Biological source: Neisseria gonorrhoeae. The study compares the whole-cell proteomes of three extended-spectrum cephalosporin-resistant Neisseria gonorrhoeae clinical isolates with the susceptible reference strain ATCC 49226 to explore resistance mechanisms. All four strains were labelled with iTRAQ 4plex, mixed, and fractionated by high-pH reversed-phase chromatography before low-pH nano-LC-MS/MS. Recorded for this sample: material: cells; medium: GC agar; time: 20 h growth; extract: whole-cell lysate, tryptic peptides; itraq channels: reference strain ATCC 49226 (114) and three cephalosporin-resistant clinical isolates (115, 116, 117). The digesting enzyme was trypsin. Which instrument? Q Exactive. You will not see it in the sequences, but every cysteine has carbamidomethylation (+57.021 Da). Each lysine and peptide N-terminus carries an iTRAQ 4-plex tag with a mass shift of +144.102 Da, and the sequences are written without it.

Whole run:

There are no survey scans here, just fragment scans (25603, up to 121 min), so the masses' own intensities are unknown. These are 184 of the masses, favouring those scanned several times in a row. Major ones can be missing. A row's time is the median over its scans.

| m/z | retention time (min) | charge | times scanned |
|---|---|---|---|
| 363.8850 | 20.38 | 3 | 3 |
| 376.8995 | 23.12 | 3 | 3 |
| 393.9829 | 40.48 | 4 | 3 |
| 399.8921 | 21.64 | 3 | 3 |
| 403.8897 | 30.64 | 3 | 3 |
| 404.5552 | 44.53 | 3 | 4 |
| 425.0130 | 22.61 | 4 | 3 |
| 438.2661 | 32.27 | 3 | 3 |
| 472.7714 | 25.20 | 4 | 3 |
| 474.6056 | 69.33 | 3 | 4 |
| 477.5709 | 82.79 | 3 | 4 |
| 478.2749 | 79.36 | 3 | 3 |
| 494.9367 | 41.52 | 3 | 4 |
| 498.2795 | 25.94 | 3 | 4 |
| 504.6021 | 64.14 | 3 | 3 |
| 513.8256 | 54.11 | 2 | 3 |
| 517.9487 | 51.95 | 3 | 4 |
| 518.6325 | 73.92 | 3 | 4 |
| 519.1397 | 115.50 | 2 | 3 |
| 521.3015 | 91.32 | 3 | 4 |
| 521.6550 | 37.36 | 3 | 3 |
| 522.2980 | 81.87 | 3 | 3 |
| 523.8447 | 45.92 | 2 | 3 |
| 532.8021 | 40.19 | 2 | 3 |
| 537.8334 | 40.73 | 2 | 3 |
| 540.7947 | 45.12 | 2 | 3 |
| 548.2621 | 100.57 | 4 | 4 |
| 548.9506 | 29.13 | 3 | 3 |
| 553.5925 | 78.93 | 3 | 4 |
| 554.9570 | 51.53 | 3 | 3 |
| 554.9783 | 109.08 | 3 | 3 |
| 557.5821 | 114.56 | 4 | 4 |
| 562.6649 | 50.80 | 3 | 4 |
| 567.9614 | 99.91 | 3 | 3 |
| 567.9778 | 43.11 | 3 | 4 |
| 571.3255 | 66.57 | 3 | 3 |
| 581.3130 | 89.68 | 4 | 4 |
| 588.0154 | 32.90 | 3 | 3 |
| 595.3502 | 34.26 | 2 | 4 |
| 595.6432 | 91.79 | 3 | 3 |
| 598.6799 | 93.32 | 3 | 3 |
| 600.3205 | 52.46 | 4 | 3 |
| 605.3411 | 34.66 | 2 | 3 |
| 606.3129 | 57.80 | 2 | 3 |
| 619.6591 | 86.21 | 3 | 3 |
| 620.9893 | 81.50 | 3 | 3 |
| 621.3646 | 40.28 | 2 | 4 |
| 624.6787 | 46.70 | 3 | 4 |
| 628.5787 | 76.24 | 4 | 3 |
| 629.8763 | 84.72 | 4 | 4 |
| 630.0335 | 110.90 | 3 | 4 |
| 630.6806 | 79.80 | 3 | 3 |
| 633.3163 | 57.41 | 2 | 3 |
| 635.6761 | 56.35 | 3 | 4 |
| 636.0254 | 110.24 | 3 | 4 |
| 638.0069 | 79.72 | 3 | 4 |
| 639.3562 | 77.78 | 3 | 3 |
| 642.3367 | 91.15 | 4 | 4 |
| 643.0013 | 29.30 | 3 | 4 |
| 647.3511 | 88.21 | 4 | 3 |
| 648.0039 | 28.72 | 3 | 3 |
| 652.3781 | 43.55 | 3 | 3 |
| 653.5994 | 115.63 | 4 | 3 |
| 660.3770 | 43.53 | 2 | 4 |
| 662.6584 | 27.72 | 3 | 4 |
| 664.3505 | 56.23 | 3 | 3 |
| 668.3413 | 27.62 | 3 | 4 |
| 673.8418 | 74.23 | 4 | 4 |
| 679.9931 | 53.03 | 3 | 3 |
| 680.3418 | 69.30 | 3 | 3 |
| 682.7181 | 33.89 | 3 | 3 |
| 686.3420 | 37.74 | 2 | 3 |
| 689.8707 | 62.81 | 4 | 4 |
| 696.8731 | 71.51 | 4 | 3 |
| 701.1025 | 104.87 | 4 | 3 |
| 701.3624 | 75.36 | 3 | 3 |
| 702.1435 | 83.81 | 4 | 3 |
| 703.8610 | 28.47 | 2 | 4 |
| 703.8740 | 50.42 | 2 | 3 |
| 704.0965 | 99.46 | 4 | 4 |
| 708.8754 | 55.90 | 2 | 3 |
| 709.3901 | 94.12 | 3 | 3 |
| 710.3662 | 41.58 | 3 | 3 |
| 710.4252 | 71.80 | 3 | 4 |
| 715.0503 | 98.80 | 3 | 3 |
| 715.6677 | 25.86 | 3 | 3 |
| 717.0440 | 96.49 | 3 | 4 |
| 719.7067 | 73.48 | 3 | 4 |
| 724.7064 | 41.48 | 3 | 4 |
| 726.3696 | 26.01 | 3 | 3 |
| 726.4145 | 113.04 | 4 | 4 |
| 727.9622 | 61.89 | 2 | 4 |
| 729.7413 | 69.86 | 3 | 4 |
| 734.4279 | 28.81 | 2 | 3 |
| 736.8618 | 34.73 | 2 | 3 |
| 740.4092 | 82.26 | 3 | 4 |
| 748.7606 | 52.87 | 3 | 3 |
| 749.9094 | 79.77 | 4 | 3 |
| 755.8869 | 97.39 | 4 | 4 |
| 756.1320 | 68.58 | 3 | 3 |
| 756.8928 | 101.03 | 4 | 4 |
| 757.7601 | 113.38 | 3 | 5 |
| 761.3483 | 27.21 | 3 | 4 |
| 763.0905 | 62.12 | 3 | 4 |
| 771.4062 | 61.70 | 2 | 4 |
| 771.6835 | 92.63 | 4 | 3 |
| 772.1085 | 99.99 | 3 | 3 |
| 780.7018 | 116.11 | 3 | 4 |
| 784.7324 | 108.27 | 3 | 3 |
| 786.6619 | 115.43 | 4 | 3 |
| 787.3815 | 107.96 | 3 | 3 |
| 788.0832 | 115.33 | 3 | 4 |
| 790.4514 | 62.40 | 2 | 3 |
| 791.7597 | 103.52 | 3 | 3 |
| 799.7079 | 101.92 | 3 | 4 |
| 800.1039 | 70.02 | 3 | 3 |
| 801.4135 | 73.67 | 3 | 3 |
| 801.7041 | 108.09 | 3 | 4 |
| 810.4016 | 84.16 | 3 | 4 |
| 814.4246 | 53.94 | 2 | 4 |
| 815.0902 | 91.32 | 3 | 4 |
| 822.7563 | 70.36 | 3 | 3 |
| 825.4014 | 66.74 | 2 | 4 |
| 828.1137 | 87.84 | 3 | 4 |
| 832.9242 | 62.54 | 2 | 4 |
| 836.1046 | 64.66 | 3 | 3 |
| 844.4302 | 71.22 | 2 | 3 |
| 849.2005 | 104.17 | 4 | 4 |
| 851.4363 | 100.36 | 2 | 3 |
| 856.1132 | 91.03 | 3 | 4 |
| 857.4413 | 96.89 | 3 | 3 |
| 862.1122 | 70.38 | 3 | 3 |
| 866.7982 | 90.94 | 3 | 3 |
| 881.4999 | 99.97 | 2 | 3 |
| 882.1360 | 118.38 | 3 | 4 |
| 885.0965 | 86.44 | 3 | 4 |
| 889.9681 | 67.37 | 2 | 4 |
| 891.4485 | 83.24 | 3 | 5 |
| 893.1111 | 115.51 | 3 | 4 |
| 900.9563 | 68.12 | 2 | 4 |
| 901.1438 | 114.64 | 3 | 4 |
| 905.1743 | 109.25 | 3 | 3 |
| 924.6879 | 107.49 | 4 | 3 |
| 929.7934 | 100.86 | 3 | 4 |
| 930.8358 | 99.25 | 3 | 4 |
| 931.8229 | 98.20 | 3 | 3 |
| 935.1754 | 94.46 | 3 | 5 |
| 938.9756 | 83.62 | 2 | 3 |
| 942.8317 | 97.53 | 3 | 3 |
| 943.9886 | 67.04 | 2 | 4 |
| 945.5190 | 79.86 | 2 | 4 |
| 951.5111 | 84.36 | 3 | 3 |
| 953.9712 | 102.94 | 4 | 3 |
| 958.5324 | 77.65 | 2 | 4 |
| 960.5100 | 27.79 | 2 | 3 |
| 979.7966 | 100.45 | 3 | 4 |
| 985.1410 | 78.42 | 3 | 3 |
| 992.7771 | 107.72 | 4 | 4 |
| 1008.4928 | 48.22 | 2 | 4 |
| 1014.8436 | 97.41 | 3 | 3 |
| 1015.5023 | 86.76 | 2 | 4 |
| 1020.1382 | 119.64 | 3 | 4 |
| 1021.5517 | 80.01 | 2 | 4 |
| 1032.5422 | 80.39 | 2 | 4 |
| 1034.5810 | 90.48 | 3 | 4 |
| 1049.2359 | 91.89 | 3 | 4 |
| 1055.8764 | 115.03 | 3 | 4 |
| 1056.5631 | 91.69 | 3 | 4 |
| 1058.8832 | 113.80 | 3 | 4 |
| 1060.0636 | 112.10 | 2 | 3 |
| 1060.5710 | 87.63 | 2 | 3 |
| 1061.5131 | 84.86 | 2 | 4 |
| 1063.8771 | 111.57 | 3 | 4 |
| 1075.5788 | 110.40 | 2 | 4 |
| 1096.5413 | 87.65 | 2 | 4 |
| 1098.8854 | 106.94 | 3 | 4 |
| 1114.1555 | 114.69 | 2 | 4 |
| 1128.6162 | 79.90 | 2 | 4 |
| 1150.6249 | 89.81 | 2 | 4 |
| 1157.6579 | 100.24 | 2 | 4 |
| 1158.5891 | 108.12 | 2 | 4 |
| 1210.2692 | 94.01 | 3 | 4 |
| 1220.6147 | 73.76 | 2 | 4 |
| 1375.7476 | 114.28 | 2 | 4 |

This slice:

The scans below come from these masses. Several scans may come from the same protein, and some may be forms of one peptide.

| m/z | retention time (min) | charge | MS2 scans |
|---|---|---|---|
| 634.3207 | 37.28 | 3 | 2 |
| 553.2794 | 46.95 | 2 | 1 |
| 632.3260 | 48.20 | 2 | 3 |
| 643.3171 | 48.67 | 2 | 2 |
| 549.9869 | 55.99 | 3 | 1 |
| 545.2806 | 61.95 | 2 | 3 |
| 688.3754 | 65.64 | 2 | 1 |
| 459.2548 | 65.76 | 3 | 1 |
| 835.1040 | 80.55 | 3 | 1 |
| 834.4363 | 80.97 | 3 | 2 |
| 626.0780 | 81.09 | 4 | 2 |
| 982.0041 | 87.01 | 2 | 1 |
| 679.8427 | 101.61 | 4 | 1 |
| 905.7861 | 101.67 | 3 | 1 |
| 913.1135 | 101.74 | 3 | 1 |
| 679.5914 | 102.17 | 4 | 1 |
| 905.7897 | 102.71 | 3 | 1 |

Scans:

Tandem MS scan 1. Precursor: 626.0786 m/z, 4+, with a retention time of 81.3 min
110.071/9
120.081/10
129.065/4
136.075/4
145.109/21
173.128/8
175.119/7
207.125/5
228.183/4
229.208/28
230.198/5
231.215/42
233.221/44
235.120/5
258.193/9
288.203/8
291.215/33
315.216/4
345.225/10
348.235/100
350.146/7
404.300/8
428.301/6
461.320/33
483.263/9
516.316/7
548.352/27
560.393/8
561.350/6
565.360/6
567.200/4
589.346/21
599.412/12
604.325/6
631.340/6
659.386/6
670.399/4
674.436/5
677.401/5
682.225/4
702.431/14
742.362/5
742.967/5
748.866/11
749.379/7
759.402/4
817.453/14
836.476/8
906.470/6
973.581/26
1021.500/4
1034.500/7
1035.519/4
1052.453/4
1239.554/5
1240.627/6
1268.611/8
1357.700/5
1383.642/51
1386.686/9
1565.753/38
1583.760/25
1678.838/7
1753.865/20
Candidate: LSPFLN(deam)GCPHDLSLGAESLGK (99%)
Annotated peaks: {"y1": 291.215, "y2": 348.235, "y3": 461.320, "y4": 548.352, "y5": 677.401, "b1": 258.193, "b2": 345.225, "b4": 589.346, "b5": 702.431, "b6": 817.453, "b8": 1034.500, "b10": 1268.611, "b11": 1383.642, "b12(2+)": 748.866, "b13": 1583.760, "b15": 1753.865, "y5-H2O": 659.386, "y18-H2O(2+)": 1021.500, "b13-H2O": 1565.753, "b14-H2O": 1678.838, "a1": 230.198, "a4": 561.350, "a5": 674.436, "a10": 1240.627, "GA internal": 129.065, "PH-CO internal": 207.125, "PH internal": 235.120, "PHD internal": 350.146, "immonium H": 110.071, "immonium F": 120.081, "intact tag": 145.109}

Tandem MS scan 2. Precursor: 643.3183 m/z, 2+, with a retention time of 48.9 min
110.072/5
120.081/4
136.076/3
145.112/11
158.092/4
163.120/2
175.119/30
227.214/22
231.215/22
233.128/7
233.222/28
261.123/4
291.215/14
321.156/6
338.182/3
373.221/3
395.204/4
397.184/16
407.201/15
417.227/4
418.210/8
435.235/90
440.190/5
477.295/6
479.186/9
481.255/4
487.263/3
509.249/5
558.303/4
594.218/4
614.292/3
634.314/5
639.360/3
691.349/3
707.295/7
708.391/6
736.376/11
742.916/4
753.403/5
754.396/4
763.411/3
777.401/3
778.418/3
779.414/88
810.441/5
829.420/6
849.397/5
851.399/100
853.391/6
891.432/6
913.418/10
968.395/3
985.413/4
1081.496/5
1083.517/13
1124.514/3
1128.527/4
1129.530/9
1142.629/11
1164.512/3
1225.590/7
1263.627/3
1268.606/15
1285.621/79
Candidate: LDNLNDPYR plus a sodium ion in place of a proton (+21.982 Da), site not determined (90%)
Annotated peaks: {"y1": 175.119, "y2": 338.182, "y3": 435.235, "y7": 891.432, "b2": 395.204, "b3": 509.249, "b5": 736.376, "b6": 851.399, "y1-NH3": 158.092, "y2-NH3": 321.156, "y3-H2O": 417.227, "y3-NH3": 418.210, "a3": 481.255, "precursor-H2O(2+)": 634.314, "precursor": 1285.621, "D(na)NLN internal": 479.186, "immonium Y": 136.076}

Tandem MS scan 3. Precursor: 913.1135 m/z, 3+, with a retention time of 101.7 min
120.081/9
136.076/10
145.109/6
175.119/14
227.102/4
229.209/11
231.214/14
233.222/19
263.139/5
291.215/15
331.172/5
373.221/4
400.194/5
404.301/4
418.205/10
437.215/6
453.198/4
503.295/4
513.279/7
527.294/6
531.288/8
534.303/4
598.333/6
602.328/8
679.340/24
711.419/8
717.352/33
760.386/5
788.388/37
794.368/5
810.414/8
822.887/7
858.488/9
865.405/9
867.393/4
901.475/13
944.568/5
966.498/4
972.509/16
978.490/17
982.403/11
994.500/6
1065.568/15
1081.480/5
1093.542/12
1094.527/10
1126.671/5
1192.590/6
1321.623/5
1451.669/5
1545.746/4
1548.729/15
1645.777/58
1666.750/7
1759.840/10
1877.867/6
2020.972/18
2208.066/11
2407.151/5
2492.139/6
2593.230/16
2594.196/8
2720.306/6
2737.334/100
Candidate: GESIADALAVPPEEVDIADIEFDR with a sodium ion in place of a proton (+21.982 Da); the site is not settled (90%)
Annotated peaks: {"y1": 175.119, "y3": 437.215, "y5": 679.340, "y6": 794.368, "y7": 865.405, "y8": 978.490, "y10": 1192.590, "y11": 1321.623, "y14": 1666.750, "y18": 2020.972, "y22": 2407.151, "b2": 331.172, "b3": 418.205, "b4": 531.288, "b5": 602.328, "b6": 717.352, "b7": 788.388, "b8": 901.475, "b9": 972.509, "b14": 1545.746, "b16": 1759.840, "b3-H2O": 400.194, "b4-H2O": 513.279, "a4": 503.295, "precursor": 2737.334, "immonium F": 120.081, "intact tag": 145.109}

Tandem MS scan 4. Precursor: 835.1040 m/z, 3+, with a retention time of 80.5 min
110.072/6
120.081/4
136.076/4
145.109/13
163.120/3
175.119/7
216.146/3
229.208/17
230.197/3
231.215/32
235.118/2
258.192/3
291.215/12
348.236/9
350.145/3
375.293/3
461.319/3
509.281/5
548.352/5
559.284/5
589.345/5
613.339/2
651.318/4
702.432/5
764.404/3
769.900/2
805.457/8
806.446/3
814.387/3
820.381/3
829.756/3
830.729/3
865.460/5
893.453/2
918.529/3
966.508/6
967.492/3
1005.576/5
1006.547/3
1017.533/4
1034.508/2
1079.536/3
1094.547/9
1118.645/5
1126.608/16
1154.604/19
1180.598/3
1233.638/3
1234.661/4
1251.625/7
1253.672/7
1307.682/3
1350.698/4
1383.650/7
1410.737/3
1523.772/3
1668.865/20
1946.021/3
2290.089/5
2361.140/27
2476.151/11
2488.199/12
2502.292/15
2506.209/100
Candidate: LSPFLN(deam)GCPHDLSLGAESLGK isolated at M+2 (90%)
Annotated peaks: {"y1": 291.215, "y2": 348.236, "y3": 461.319, "y4": 548.352, "y7": 805.457, "y8": 918.529, "y9": 1005.576, "y10": 1118.645, "b1": 258.192, "b4": 589.345, "b5": 702.432, "b8": 1034.508, "b11": 1383.650, "a1": 230.197, "immonium H": 110.072, "immonium F": 120.081, "intact tag": 145.109}

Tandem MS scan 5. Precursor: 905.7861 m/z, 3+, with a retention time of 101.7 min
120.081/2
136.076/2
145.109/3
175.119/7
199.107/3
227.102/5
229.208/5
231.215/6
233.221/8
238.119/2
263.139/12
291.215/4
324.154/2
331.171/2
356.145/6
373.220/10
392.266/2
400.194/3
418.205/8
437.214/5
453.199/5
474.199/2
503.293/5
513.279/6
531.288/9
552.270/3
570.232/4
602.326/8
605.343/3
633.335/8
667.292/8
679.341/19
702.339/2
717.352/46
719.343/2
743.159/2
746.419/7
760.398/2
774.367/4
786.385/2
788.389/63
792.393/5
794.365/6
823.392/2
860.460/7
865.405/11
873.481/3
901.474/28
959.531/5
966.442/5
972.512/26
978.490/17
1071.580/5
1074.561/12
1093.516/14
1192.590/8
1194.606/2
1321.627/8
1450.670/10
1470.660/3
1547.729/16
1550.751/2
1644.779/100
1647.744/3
Relative to scan 3, the neutral mass is about 21.98 Da lighter. Recurring here: that scan's y1, y3, y5, y6, y7, y8, y10 and y11. Moved by the same mass: scan 3's y14 to 1644.779.
Candidate: GESIADALAVPPEEVDIADIEFDR (99%)
Annotated peaks: {"y1": 175.119, "y3": 437.214, "y5": 679.341, "y6": 794.365, "y7": 865.405, "y8": 978.490, "y9": 1093.516, "y10": 1192.590, "y11": 1321.627, "y12": 1450.670, "y13": 1547.729, "y13(2+)": 774.367, "y14": 1644.779, "b2": 331.171, "b3": 418.205, "b4": 531.288, "b5": 602.326, "b6": 717.352, "b7": 788.389, "b8": 901.474, "b9": 972.512, "b10": 1071.580, "b3-H2O": 400.194, "b4-H2O": 513.279, "a4": 503.293, "a7": 760.398, "a8": 873.481, "PE-CO internal": 199.107, "PE internal": 227.102, "PPE internal": 324.154, "PEE internal": 356.145, "PPEE internal": 453.199, "PPEEV internal": 552.270, "PPEEVD internal": 667.292, "immonium F": 120.081, "intact tag": 145.109}

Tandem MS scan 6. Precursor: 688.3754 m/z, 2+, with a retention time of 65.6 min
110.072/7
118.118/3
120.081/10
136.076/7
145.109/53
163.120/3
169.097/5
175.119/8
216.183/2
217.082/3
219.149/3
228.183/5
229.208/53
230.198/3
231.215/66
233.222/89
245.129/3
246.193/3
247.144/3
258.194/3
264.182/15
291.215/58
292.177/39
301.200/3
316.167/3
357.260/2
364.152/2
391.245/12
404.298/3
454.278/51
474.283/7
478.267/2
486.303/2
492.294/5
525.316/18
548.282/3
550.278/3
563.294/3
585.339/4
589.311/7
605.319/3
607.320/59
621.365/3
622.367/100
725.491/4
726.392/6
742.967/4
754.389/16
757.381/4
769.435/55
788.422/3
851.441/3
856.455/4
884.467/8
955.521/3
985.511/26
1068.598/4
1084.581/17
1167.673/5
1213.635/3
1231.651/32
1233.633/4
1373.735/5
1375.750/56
Candidate: FVTDFPAYK (99%)
Annotated peaks: {"y1": 291.215, "y2": 454.278, "y3": 525.316, "y4": 622.367, "y5": 769.435, "y6": 884.467, "y7": 985.511, "y8": 1084.581, "b1": 292.177, "b2": 391.245, "b3": 492.294, "b4": 607.320, "b5": 754.389, "b6": 851.441, "b3-H2O": 474.283, "b4-H2O": 589.311, "a1": 264.182, "a5": 726.392, "precursor": 1375.750, "PA internal": 169.097, "TD internal": 217.082, "FP internal": 245.129, "FPA internal": 316.167, "TDF internal": 364.152, "immonium F": 120.081, "immonium Y": 136.076, "intact tag": 145.109}

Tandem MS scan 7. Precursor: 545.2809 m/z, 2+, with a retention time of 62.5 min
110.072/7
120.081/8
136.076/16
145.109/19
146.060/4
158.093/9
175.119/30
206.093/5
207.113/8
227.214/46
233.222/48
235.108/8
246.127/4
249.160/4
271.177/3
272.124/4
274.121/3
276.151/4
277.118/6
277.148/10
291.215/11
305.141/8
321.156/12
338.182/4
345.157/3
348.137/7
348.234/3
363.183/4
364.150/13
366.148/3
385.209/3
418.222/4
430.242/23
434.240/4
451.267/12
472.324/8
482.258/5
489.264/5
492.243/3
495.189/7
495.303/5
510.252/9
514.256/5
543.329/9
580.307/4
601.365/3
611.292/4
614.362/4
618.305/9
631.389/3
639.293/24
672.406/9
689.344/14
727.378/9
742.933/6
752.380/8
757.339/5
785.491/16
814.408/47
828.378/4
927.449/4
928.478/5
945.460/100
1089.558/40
Candidate: MSFEIYR (99%)
Annotated peaks: {"y1": 175.119, "y2": 338.182, "y3": 451.267, "y4": 580.307, "y5": 727.378, "y6": 814.408, "b1": 276.151, "b2": 363.183, "b3": 510.252, "b4": 639.293, "b5": 752.380, "y1-NH3": 158.093, "y2-NH3": 321.156, "y3-NH3": 434.240, "b3-H2O": 492.243, "a3": 482.258, "precursor": 1089.558, "SFE internal": 364.150, "immonium F": 120.081, "immonium Y": 136.076, "intact tag": 145.109}

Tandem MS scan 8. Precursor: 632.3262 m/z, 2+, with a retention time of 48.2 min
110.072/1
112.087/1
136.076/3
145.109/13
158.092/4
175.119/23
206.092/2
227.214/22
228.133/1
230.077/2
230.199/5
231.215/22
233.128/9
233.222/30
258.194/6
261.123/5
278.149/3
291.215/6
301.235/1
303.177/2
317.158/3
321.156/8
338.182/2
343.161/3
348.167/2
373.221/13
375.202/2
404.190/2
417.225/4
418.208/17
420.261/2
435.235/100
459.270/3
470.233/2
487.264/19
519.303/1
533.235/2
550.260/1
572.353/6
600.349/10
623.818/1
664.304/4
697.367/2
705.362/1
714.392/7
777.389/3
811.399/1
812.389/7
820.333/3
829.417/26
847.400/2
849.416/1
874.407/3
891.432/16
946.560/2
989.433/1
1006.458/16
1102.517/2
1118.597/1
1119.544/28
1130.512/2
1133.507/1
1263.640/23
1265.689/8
Relative to scan 2, the neutral mass is about 21.98 Da lighter. Recurring here: scan 2's y1, y2, y3 and y7. Shifted by that mass: that scan's b2 to 373.221, b3 to 487.264, b5 to 714.392, b6 to 829.417.
Candidate: LDNLNDPYR (99%)
Annotated peaks: {"y1": 175.119, "y2": 338.182, "y3": 435.235, "y4": 550.260, "y5": 664.304, "y6": 777.389, "y7": 891.432, "y8": 1006.458, "b1": 258.194, "b2": 373.221, "b3": 487.264, "b4": 600.349, "b5": 714.392, "b6": 829.417, "y1-NH3": 158.092, "y2-NH3": 321.156, "y3-H2O": 417.225, "y3-NH3": 418.208, "y4-NH3": 533.235, "y7-NH3": 874.407, "y8-NH3": 989.433, "b3-NH3": 470.233, "b5-NH3": 697.367, "b6-H2O": 811.399, "b6-NH3": 812.389, "a1": 230.199, "a3": 459.270, "a4": 572.353, "precursor-NH3(2+)": 623.818, "precursor": 1263.640, "NL internal": 228.133, "DN internal": 230.077, "PY-CO internal": 233.128, "PY internal": 261.123, "DNL internal": 343.161, "immonium R-NH3": 112.087, "immonium Y": 136.076, "intact tag": 145.109}

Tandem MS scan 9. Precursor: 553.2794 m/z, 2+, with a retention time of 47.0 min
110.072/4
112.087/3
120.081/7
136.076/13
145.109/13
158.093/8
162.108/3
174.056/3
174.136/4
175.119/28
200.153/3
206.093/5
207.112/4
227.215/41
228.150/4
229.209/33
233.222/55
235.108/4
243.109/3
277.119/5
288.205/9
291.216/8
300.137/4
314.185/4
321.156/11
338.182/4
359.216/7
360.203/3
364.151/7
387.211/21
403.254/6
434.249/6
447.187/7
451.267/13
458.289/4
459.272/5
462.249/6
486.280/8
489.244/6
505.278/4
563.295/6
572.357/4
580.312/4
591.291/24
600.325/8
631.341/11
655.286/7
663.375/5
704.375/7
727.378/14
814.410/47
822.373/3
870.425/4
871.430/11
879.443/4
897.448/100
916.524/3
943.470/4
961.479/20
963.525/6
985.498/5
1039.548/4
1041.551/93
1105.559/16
Compared with scan 7, the neutral mass is about 16.00 Da heavier. Recurring here: scan 7's y1, y2, y3, y4, y5 and y6. Shifted by that mass: scan 7's b4 to 655.286.
Candidate: M(ox)SFEIYR (99%)
Annotated peaks: {"y1": 175.119, "y2": 338.182, "y3": 451.267, "y4": 580.312, "y5": 727.378, "y6": 814.410, "b4": 655.286, "y1-NH3": 158.093, "y2-NH3": 321.156, "b3-CH4SO": 462.249, "b4-CH4SO": 591.291, "b5-CH4SO": 704.375, "immonium R-NH3": 112.087, "immonium F": 120.081, "immonium Y": 136.076, "intact tag": 145.109}

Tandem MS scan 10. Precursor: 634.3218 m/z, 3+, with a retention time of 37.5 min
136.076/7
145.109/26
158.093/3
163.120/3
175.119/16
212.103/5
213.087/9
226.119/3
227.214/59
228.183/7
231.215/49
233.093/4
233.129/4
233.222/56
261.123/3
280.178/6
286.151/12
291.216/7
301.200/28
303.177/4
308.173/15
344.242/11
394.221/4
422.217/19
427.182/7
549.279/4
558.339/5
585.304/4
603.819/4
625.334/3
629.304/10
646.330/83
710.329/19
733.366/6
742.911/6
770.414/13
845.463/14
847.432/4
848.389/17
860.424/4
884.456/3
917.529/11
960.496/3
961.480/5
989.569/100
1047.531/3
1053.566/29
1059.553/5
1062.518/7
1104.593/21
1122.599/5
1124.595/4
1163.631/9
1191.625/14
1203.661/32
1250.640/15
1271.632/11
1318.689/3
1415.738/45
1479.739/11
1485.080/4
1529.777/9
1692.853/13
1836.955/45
Candidate: YNPDVDAKPYM(ox)QR (99%)
Annotated peaks: {"y1": 175.119, "y2": 303.177, "y5": 710.329, "y7": 1053.566, "y11": 1479.739, "b1": 308.173, "b2": 422.217, "b5": 733.366, "b6": 848.389, "b8": 1191.625, "y1-NH3": 158.093, "y2-NH3": 286.151, "y4-CH4SO": 549.279, "y5-CH4SO": 646.330, "y7-CH4SO": 989.569, "y8-CH4SO": 1104.593, "y9-CH4SO": 1203.661, "y9-NH3": 1250.640, "y9-H2O(2+)": 625.334, "y10-CH4SO": 1318.689, "y11-CH4SO": 1415.738, "y12-CH4SO": 1529.777, "a1": 280.178, "a2": 394.221, "a8": 1163.631, "PDVD internal": 427.182, "VDAK internal": 558.339, "PDVDAK internal": 770.414, "immonium Y": 136.076, "intact tag": 145.109}

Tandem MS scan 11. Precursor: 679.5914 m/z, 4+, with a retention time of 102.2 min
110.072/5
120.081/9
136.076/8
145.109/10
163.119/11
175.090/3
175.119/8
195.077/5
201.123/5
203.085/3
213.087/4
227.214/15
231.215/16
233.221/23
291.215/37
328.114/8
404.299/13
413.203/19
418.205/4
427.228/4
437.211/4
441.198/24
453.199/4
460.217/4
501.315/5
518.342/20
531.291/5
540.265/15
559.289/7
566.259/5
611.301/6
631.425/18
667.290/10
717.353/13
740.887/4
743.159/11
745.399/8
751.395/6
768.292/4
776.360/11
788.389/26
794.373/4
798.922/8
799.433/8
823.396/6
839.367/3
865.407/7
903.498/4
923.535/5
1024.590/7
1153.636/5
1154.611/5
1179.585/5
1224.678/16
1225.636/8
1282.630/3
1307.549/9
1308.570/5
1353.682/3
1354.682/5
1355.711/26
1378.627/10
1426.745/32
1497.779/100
Same neutral mass as scan 5, in a different charge state and at about the same time. Shared peaks include scan 5's b3, b4, b6, b7, y1, y3, y6 and y7.
Candidate: GESIADALAVPPEEVDIADIEFDR (90%)
Annotated peaks: {"y1": 175.119, "y3": 437.211, "y4": 566.259, "y6": 794.373, "y7": 865.407, "b3": 418.205, "b4": 531.291, "b6": 717.353, "b7": 788.389, "y6-H2O": 776.360, "immonium F": 120.081, "intact tag": 145.109}

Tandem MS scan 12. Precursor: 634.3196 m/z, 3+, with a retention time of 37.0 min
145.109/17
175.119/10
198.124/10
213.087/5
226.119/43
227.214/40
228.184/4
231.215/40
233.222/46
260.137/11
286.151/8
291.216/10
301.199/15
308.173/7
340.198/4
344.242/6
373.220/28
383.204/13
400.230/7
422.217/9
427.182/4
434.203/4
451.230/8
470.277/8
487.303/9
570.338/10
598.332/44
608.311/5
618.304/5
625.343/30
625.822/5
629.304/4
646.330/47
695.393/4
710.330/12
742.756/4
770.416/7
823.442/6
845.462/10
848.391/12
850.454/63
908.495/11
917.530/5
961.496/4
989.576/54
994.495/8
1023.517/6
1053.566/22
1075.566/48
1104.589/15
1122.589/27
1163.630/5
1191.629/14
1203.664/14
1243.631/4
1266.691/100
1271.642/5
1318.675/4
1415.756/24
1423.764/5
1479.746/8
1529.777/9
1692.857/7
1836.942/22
The same precursor as scan 10. The peaks in common include that scan's b1, b2, b6, b8, y1, y5, y7 and y11.
Candidate: YNPDVDAKPYM(ox)QR (90%)
Annotated peaks: {"y1": 175.119, "y5": 710.330, "y7": 1053.566, "y11": 1479.746, "b1": 308.173, "b2": 422.217, "b6": 848.391, "b8": 1191.629, "y2-NH3": 286.151, "y5-CH4SO": 646.330, "y8-CH4SO": 1104.589, "y9-CH4SO": 1203.664, "y9-NH3(2+)": 625.822, "y12-CH4SO": 1529.777, "b9-NH3": 1271.642, "a8": 1163.630, "intact tag": 145.109}
Further peaks fit a co-eluting peptide: DLPQPQPQPQPQPQR (3+), giving b2 373.220, y3 400.230, b3 470.277, b4 598.332, y5 625.343, b6 823.442, y7 850.454, y9 1075.566

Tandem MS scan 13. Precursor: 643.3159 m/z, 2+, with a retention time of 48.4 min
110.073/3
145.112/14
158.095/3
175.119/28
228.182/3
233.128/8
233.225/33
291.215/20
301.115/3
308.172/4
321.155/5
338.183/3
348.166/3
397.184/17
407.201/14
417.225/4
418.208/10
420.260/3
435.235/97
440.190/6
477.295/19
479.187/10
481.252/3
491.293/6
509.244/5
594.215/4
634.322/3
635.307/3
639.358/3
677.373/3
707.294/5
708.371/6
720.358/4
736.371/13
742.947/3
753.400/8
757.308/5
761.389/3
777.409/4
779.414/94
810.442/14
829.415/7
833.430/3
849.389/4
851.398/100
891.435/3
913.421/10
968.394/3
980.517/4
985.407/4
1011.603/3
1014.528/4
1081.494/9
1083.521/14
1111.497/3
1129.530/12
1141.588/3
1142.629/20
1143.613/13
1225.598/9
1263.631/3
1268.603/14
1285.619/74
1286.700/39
Candidate: unidentified

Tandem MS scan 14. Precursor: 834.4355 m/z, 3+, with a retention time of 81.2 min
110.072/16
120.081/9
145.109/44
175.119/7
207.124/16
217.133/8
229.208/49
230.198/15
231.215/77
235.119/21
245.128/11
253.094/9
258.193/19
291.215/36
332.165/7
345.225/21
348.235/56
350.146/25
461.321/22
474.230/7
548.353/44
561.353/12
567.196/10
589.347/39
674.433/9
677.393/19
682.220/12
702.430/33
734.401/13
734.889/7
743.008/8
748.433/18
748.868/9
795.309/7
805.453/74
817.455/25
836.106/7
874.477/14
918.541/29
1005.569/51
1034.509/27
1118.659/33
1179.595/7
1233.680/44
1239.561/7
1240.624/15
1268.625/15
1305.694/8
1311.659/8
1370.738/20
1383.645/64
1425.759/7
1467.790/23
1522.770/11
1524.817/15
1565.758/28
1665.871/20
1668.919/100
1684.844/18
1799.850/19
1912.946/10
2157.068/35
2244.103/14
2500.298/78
Same neutral mass as scan 1, at another charge and at about the same time. Recurring here: that scan's b10, b11, b12(2+), y1, y2, y3, y4 and y5.
Candidate: LSPFLN(deam)GCPHDLSLGAESLGK (99%)
Annotated peaks: {"y1": 291.215, "y2": 348.235, "y3": 461.321, "y4": 548.353, "y5": 677.393, "y6": 748.433, "y7": 805.453, "y8": 918.541, "y9": 1005.569, "y10": 1118.659, "y11": 1233.680, "y12": 1370.738, "y13": 1467.790, "y13(2+)": 734.401, "y15": 1684.844, "y17": 1912.946, "y19": 2157.068, "y20": 2244.103, "b1": 258.193, "b2": 345.225, "b4": 589.347, "b5": 702.430, "b6": 817.455, "b7": 874.477, "b8": 1034.509, "b10": 1268.625, "b11": 1383.645, "b12(2+)": 748.868, "b13-H2O": 1565.758, "a1": 230.198, "a4": 561.353, "a5": 674.433, "a10": 1240.624, "PH-CO internal": 207.124, "PF-CO internal": 217.133, "PH internal": 235.119, "PF internal": 245.128, "HD internal": 253.094, "PHD internal": 350.146, "immonium H": 110.072, "immonium F": 120.081, "intact tag": 145.109}

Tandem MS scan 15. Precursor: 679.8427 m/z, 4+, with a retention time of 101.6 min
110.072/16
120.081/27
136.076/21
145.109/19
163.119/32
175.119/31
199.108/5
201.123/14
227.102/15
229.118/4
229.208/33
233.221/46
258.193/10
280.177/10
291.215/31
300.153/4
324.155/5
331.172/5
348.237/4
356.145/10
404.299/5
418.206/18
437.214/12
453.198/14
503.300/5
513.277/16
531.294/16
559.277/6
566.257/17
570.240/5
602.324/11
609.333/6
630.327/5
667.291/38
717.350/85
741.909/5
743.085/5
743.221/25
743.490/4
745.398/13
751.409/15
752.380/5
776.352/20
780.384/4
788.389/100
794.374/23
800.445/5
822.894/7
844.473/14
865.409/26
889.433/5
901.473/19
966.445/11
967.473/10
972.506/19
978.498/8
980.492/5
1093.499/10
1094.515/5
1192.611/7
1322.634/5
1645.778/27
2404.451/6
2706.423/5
Candidate: GESIADALAVPPEEVDIADIEFDR isolated at M+1 (99%)
Annotated peaks: {"y1": 175.119, "y3": 437.214, "y4": 566.257, "y6": 794.374, "y7": 865.409, "y8": 978.498, "y9": 1093.499, "y14(2+)": 822.894, "b2": 331.172, "b3": 418.206, "b4": 531.294, "b5": 602.324, "b6": 717.350, "b7": 788.389, "b8": 901.473, "b9": 972.506, "y6-H2O": 776.352, "b4-H2O": 513.277, "PE-CO internal": 199.108, "SI internal": 201.123, "PE internal": 227.102, "EV internal": 229.118, "IAD internal": 300.153, "PPE internal": 324.155, "PEE internal": 356.145, "PPEE internal": 453.198, "PEEVD internal": 570.240, "PPEEVD internal": 667.291, "immonium F": 120.081, "intact tag": 145.109}

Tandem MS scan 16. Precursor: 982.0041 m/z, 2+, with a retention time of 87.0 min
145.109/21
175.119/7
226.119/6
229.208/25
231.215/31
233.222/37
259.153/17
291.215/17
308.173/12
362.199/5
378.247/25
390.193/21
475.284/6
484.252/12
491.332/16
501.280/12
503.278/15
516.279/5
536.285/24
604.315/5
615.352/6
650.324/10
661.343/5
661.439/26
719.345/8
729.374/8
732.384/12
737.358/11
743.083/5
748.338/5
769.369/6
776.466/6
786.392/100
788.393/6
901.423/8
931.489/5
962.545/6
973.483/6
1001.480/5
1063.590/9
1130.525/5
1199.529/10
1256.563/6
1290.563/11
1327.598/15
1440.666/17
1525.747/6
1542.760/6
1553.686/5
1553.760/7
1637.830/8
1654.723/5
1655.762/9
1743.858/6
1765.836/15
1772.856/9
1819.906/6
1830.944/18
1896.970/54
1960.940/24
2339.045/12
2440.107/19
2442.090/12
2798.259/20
Candidate: YLDNSYTWDGLLSK (99%)
Annotated peaks: {"y1": 291.215, "y2": 378.247, "y3": 491.332, "y5": 661.439, "y6": 776.466, "y7": 962.545, "y8": 1063.590, "y12": 1542.760, "b1": 308.173, "b3": 536.285, "b4": 650.324, "b5": 737.358, "b7": 1001.480, "y12-NH3": 1525.747, "y13-H2O": 1637.830, "b5-H2O": 719.345, "b13-NH3": 1655.762, "precursor-NH3(2+)": 973.483, "intact tag": 145.109}

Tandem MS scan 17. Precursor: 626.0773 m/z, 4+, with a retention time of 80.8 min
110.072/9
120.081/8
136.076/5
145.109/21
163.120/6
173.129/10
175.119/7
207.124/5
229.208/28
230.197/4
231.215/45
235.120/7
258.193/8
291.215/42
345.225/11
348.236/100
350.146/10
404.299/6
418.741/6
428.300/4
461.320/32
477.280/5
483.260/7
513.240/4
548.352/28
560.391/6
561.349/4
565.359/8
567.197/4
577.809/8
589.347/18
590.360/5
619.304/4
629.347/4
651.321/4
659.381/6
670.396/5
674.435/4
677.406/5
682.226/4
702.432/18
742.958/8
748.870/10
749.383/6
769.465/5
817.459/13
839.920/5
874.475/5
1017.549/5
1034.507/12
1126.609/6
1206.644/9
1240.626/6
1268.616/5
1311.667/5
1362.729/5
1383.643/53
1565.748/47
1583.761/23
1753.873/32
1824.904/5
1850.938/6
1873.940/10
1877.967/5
The same neutral mass as scan 14, at another charge and at about the same time. Recurring here: that scan's b8, b10, b11, b12(2+), y1, y2, y3 and y4.
Candidate: LSPFLN(deam)GCPHDLSLGAESLGK (99%)
Annotated peaks: {"y1": 291.215, "y2": 348.236, "y3": 461.320, "y4": 548.352, "b1": 258.193, "b2": 345.225, "b4": 589.347, "b5": 702.432, "b6": 817.459, "b7": 874.475, "b8": 1034.507, "b10": 1268.616, "b11": 1383.643, "b12(2+)": 748.870, "b13": 1583.761, "b15": 1753.873, "b16": 1824.904, "y5-H2O": 659.381, "b13-H2O": 1565.748, "b14-H2O(2+)": 839.920, "a1": 230.197, "a4": 561.349, "a5": 674.435, "a10": 1240.626, "PH-CO internal": 207.124, "PH internal": 235.120, "PHD internal": 350.146, "immonium H": 110.072, "immonium F": 120.081, "intact tag": 145.109}

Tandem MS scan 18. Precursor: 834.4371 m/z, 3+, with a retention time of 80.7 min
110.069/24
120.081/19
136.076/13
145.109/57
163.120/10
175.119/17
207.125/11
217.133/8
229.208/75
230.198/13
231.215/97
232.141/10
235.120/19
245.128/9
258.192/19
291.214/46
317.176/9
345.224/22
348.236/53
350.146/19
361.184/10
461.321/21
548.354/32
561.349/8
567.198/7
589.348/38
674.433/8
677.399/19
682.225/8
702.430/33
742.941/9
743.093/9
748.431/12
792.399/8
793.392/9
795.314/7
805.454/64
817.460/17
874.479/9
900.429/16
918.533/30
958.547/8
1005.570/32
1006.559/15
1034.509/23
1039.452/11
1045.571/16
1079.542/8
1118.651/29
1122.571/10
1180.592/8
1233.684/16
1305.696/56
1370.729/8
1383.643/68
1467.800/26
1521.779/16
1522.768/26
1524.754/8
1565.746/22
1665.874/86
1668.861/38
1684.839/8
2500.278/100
The same neutral mass as scan 1, in a different charge state. Shared peaks include that scan's b6, b8, b11, y1, y2, y3, y4 and y5.
Candidate: LSPFLN(deam)GCPHDLSLGAESLGK (99%)
Annotated peaks: {"y1": 291.214, "y2": 348.236, "y3": 461.321, "y4": 548.354, "y5": 677.399, "y6": 748.431, "y7": 805.454, "y8": 918.533, "y9": 1005.570, "y10": 1118.651, "y11": 1233.684, "y12": 1370.729, "y13": 1467.800, "y15": 1684.839, "y16(2+)": 900.429, "y20(2+)": 1122.571, "b1": 258.192, "b2": 345.224, "b4": 589.348, "b5": 702.430, "b6": 817.460, "b7": 874.479, "b8": 1034.509, "b11": 1383.643, "b13(2+)": 792.399, "b13-H2O": 1565.746, "a1": 230.198, "a4": 561.349, "a5": 674.433, "PH-CO internal": 207.125, "PF-CO internal": 217.133, "PH internal": 235.120, "PF internal": 245.128, "PHD internal": 350.146, "immonium H": 110.069, "immonium F": 120.081, "intact tag": 145.109}

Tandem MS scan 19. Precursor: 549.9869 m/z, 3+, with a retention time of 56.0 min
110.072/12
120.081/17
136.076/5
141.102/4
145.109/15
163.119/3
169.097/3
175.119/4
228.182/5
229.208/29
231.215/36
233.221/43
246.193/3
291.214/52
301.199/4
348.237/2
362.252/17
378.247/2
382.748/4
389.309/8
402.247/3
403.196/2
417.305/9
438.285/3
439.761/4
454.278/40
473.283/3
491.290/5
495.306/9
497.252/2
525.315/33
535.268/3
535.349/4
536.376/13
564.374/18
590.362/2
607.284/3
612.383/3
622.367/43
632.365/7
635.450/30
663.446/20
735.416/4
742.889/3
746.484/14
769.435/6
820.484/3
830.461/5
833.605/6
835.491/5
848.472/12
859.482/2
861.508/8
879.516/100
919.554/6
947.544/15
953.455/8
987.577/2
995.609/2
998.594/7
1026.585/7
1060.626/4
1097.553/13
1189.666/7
Compared with scan 6, this peptide measures about 272.20 Da heavier. Recurring here: that scan's y1, y2, y3, y4 and y5. Moved by the same mass: that scan's b1 to 564.374 (b2 here), b2 to 663.446 (b3 here), b4 to 879.516 (b5 here), b5 to 1026.585 (b6 here).
Candidate: KFVTDFPAYK (99%)
Annotated peaks: {"y1": 291.214, "y2": 454.278, "y3": 525.315, "y4": 622.367, "y5": 769.435, "b1": 417.305, "b2": 564.374, "b3": 663.446, "b4(2+)": 382.748, "b5": 879.516, "b6": 1026.585, "b4-H2O": 746.484, "b5-H2O": 861.508, "a1": 389.309, "a2": 536.376, "a3": 635.450, "a6": 998.594, "PA-CO internal": 141.102, "PA internal": 169.097, "immonium F": 120.081, "immonium Y": 136.076, "intact tag": 145.109}

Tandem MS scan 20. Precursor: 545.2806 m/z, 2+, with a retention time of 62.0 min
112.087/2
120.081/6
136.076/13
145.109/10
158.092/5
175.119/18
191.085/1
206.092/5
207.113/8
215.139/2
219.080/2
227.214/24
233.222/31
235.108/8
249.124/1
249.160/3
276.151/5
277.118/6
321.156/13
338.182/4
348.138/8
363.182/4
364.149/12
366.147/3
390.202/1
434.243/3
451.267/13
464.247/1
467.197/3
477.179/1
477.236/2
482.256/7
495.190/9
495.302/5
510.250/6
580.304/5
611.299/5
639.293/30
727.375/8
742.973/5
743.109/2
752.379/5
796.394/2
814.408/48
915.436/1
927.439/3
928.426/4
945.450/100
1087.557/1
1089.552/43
The same precursor as scan 7. Recurring here: that scan's b4, b5, y1, y2, y3, y4, y5 and y6.
Candidate: MSFEIYR (99%)
Annotated peaks: {"y1": 175.119, "y2": 338.182, "y3": 451.267, "y4": 580.304, "y5": 727.375, "y6": 814.408, "b1": 276.151, "b2": 363.182, "b3": 510.250, "b4": 639.293, "b5": 752.379, "b6": 915.436, "y1-NH3": 158.092, "y2-NH3": 321.156, "y3-NH3": 434.243, "y6-H2O": 796.394, "a3": 482.256, "a4": 611.299, "precursor": 1089.552, "SFE internal": 364.149, "FEI internal": 390.202, "SFEI internal": 477.236, "immonium R-NH3": 112.087, "immonium F": 120.081, "immonium Y": 136.076, "intact tag": 145.109}

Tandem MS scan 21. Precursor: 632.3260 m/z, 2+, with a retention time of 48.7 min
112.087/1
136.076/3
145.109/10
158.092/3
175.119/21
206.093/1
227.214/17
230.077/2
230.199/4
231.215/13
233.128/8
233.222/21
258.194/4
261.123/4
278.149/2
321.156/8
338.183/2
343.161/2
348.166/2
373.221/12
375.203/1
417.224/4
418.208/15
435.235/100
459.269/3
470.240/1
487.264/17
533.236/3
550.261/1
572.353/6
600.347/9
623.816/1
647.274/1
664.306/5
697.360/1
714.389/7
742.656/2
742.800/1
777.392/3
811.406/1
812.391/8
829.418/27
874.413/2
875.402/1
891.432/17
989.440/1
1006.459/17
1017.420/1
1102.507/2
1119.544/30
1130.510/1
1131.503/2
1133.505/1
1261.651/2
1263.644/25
Same precursor as scan 8. The peaks in common include that scan's y1, y2, y3, y4, y5, y6, y7 and y8.
Candidate: LDNLNDPYR (99%)
Annotated peaks: {"y1": 175.119, "y2": 338.183, "y3": 435.235, "y4": 550.261, "y5": 664.306, "y6": 777.392, "y7": 891.432, "y8": 1006.459, "b1": 258.194, "b2": 373.221, "b3": 487.264, "b4": 600.347, "b5": 714.389, "b6": 829.418, "y1-NH3": 158.092, "y2-NH3": 321.156, "y3-H2O": 417.224, "y3-NH3": 418.208, "y4-NH3": 533.236, "y5-NH3": 647.274, "y7-NH3": 874.413, "y8-NH3": 989.440, "b3-NH3": 470.240, "b5-NH3": 697.360, "b6-H2O": 811.406, "b6-NH3": 812.391, "a1": 230.199, "a3": 459.269, "a4": 572.353, "precursor-NH3(2+)": 623.816, "precursor": 1263.644, "DN internal": 230.077, "PY-CO internal": 233.128, "PY internal": 261.123, "DNL internal": 343.161, "immonium R-NH3": 112.087, "immonium Y": 136.076, "intact tag": 145.109}

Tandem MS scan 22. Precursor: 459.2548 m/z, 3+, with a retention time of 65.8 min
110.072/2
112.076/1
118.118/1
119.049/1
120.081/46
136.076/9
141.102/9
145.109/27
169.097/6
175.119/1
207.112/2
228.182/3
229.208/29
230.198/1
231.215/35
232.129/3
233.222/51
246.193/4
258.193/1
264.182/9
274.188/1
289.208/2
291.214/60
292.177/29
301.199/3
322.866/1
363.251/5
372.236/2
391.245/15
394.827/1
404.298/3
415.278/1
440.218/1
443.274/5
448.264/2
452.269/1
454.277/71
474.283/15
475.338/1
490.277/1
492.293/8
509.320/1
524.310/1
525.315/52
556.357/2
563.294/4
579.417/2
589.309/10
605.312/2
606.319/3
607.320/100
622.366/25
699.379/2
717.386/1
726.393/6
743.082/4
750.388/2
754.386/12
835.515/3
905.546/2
The same neutral mass as scan 6, at another charge and at about the same time. The peaks in common include that scan's b2, b3, b4, b5, y1, y2, y3 and y4.
Candidate: FVTDFPAYK (99%)
Annotated peaks: {"y1": 291.214, "y2": 454.277, "y3": 525.315, "y4": 622.366, "b1": 292.177, "b2": 391.245, "b3": 492.293, "b4": 607.320, "b5": 754.386, "y1-NH3": 274.188, "b3-H2O": 474.283, "b4-H2O": 589.309, "a1": 264.182, "a2": 363.251, "a5": 726.393, "PA-CO internal": 141.102, "PA internal": 169.097, "immonium F": 120.081, "immonium Y": 136.076, "intact tag": 145.109}

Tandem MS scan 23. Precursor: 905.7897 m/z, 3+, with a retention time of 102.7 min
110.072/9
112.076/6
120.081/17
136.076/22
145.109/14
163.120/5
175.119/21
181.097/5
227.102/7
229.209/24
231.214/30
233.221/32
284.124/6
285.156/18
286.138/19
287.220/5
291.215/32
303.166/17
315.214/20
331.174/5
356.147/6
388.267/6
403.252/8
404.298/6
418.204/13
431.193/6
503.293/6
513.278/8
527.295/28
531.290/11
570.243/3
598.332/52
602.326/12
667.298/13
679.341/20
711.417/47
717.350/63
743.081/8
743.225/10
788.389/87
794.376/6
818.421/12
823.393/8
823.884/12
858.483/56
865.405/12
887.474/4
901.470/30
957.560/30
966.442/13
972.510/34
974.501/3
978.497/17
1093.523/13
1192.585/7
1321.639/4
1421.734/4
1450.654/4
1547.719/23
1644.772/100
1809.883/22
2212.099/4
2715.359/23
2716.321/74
Same neutral mass as scan 11, at another charge. The peaks in common include that scan's b3, b4, b6, b7, y1, y6 and y7.
Candidate: GESIADALAVPPEEVDIADIEFDR (99%)
Annotated peaks: {"y1": 175.119, "y5": 679.341, "y6": 794.376, "y7": 865.405, "y8": 978.497, "y9": 1093.523, "y10": 1192.585, "y11": 1321.639, "y12": 1450.654, "y13": 1547.719, "y14": 1644.772, "b2": 331.174, "b3": 418.204, "b4": 531.290, "b5": 602.326, "b6": 717.350, "b7": 788.389, "b8": 901.470, "b9": 972.510, "b4-H2O": 513.278, "a4": 503.293, "precursor": 2715.359, "PE internal": 227.102, "PEE internal": 356.147, "PEEVD internal": 570.243, "immonium F": 120.081, "intact tag": 145.109}

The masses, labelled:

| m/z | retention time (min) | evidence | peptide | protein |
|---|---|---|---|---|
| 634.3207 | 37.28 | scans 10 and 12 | YNPDVDAKPYM(ox)QR | Succinate dehydrogenase iron-sulfur subunit (Q51072) |
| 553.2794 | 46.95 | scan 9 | M(ox)SFEIYR | Succinate dehydrogenase iron-sulfur subunit (Q51072) |
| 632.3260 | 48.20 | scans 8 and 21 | LDNLNDPYR | Succinate dehydrogenase iron-sulfur subunit (Q51072) |
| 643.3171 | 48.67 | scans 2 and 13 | LDNLNDPYR with a sodium ion in place of a proton (+21.982 Da) (unlocalised) | Succinate dehydrogenase iron-sulfur subunit (Q51072) |
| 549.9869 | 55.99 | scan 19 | KFVTDFPAYK | MarR (D5K9G8) |
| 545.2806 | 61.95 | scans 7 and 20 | MSFEIYR | Succinate dehydrogenase iron-sulfur subunit (Q51072) |
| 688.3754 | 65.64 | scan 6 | FVTDFPAYK | MarR (D5K9G8) |
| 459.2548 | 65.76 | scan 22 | FVTDFPAYK | MarR (D5K9G8) |
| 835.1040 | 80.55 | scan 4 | LSPFLN(deam)GCPHDLSLGAESLGK isolated at M+2 | MarR (D5K9G8) |
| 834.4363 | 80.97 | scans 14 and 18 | LSPFLN(deam)GCPHDLSLGAESLGK | MarR (D5K9G8) |
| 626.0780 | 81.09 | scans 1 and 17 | LSPFLN(deam)GCPHDLSLGAESLGK | MarR (D5K9G8) |
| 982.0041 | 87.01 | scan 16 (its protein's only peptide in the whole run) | YLDNSYTWDGLLSK | SIR2 family protein (A0AAX2TMM9) (rests on one peptide) |
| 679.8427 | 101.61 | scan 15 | GESIADALAVPPEEVDIADIEFDR isolated at M+1 | MarR (D5K9G8) |
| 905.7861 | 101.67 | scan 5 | GESIADALAVPPEEVDIADIEFDR | MarR (D5K9G8) |
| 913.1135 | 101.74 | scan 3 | GESIADALAVPPEEVDIADIEFDR and a sodium ion in place of a proton (+21.982 Da), position not fixed by the fragments | MarR (D5K9G8) |
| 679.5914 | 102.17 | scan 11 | GESIADALAVPPEEVDIADIEFDR | MarR (D5K9G8) |
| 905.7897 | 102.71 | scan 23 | GESIADALAVPPEEVDIADIEFDR | MarR (D5K9G8) |

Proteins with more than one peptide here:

- Scans 1, 3, 4, 5, 6, 11, 14, 15, 17, 18, 19, 22 and 23: 4 peptides of MarR (ESCNG_190026, D5K9G8). These scans cover residues 69-78 and 81-125 of its 143 residues.
- Scans 2, 7, 8, 9, 10, 12, 20 and 21: 3 peptides of Succinate dehydrogenase iron-sulfur subunit (Q51072). These scans cover residues 11-30 and 197-205 of its 241 residues.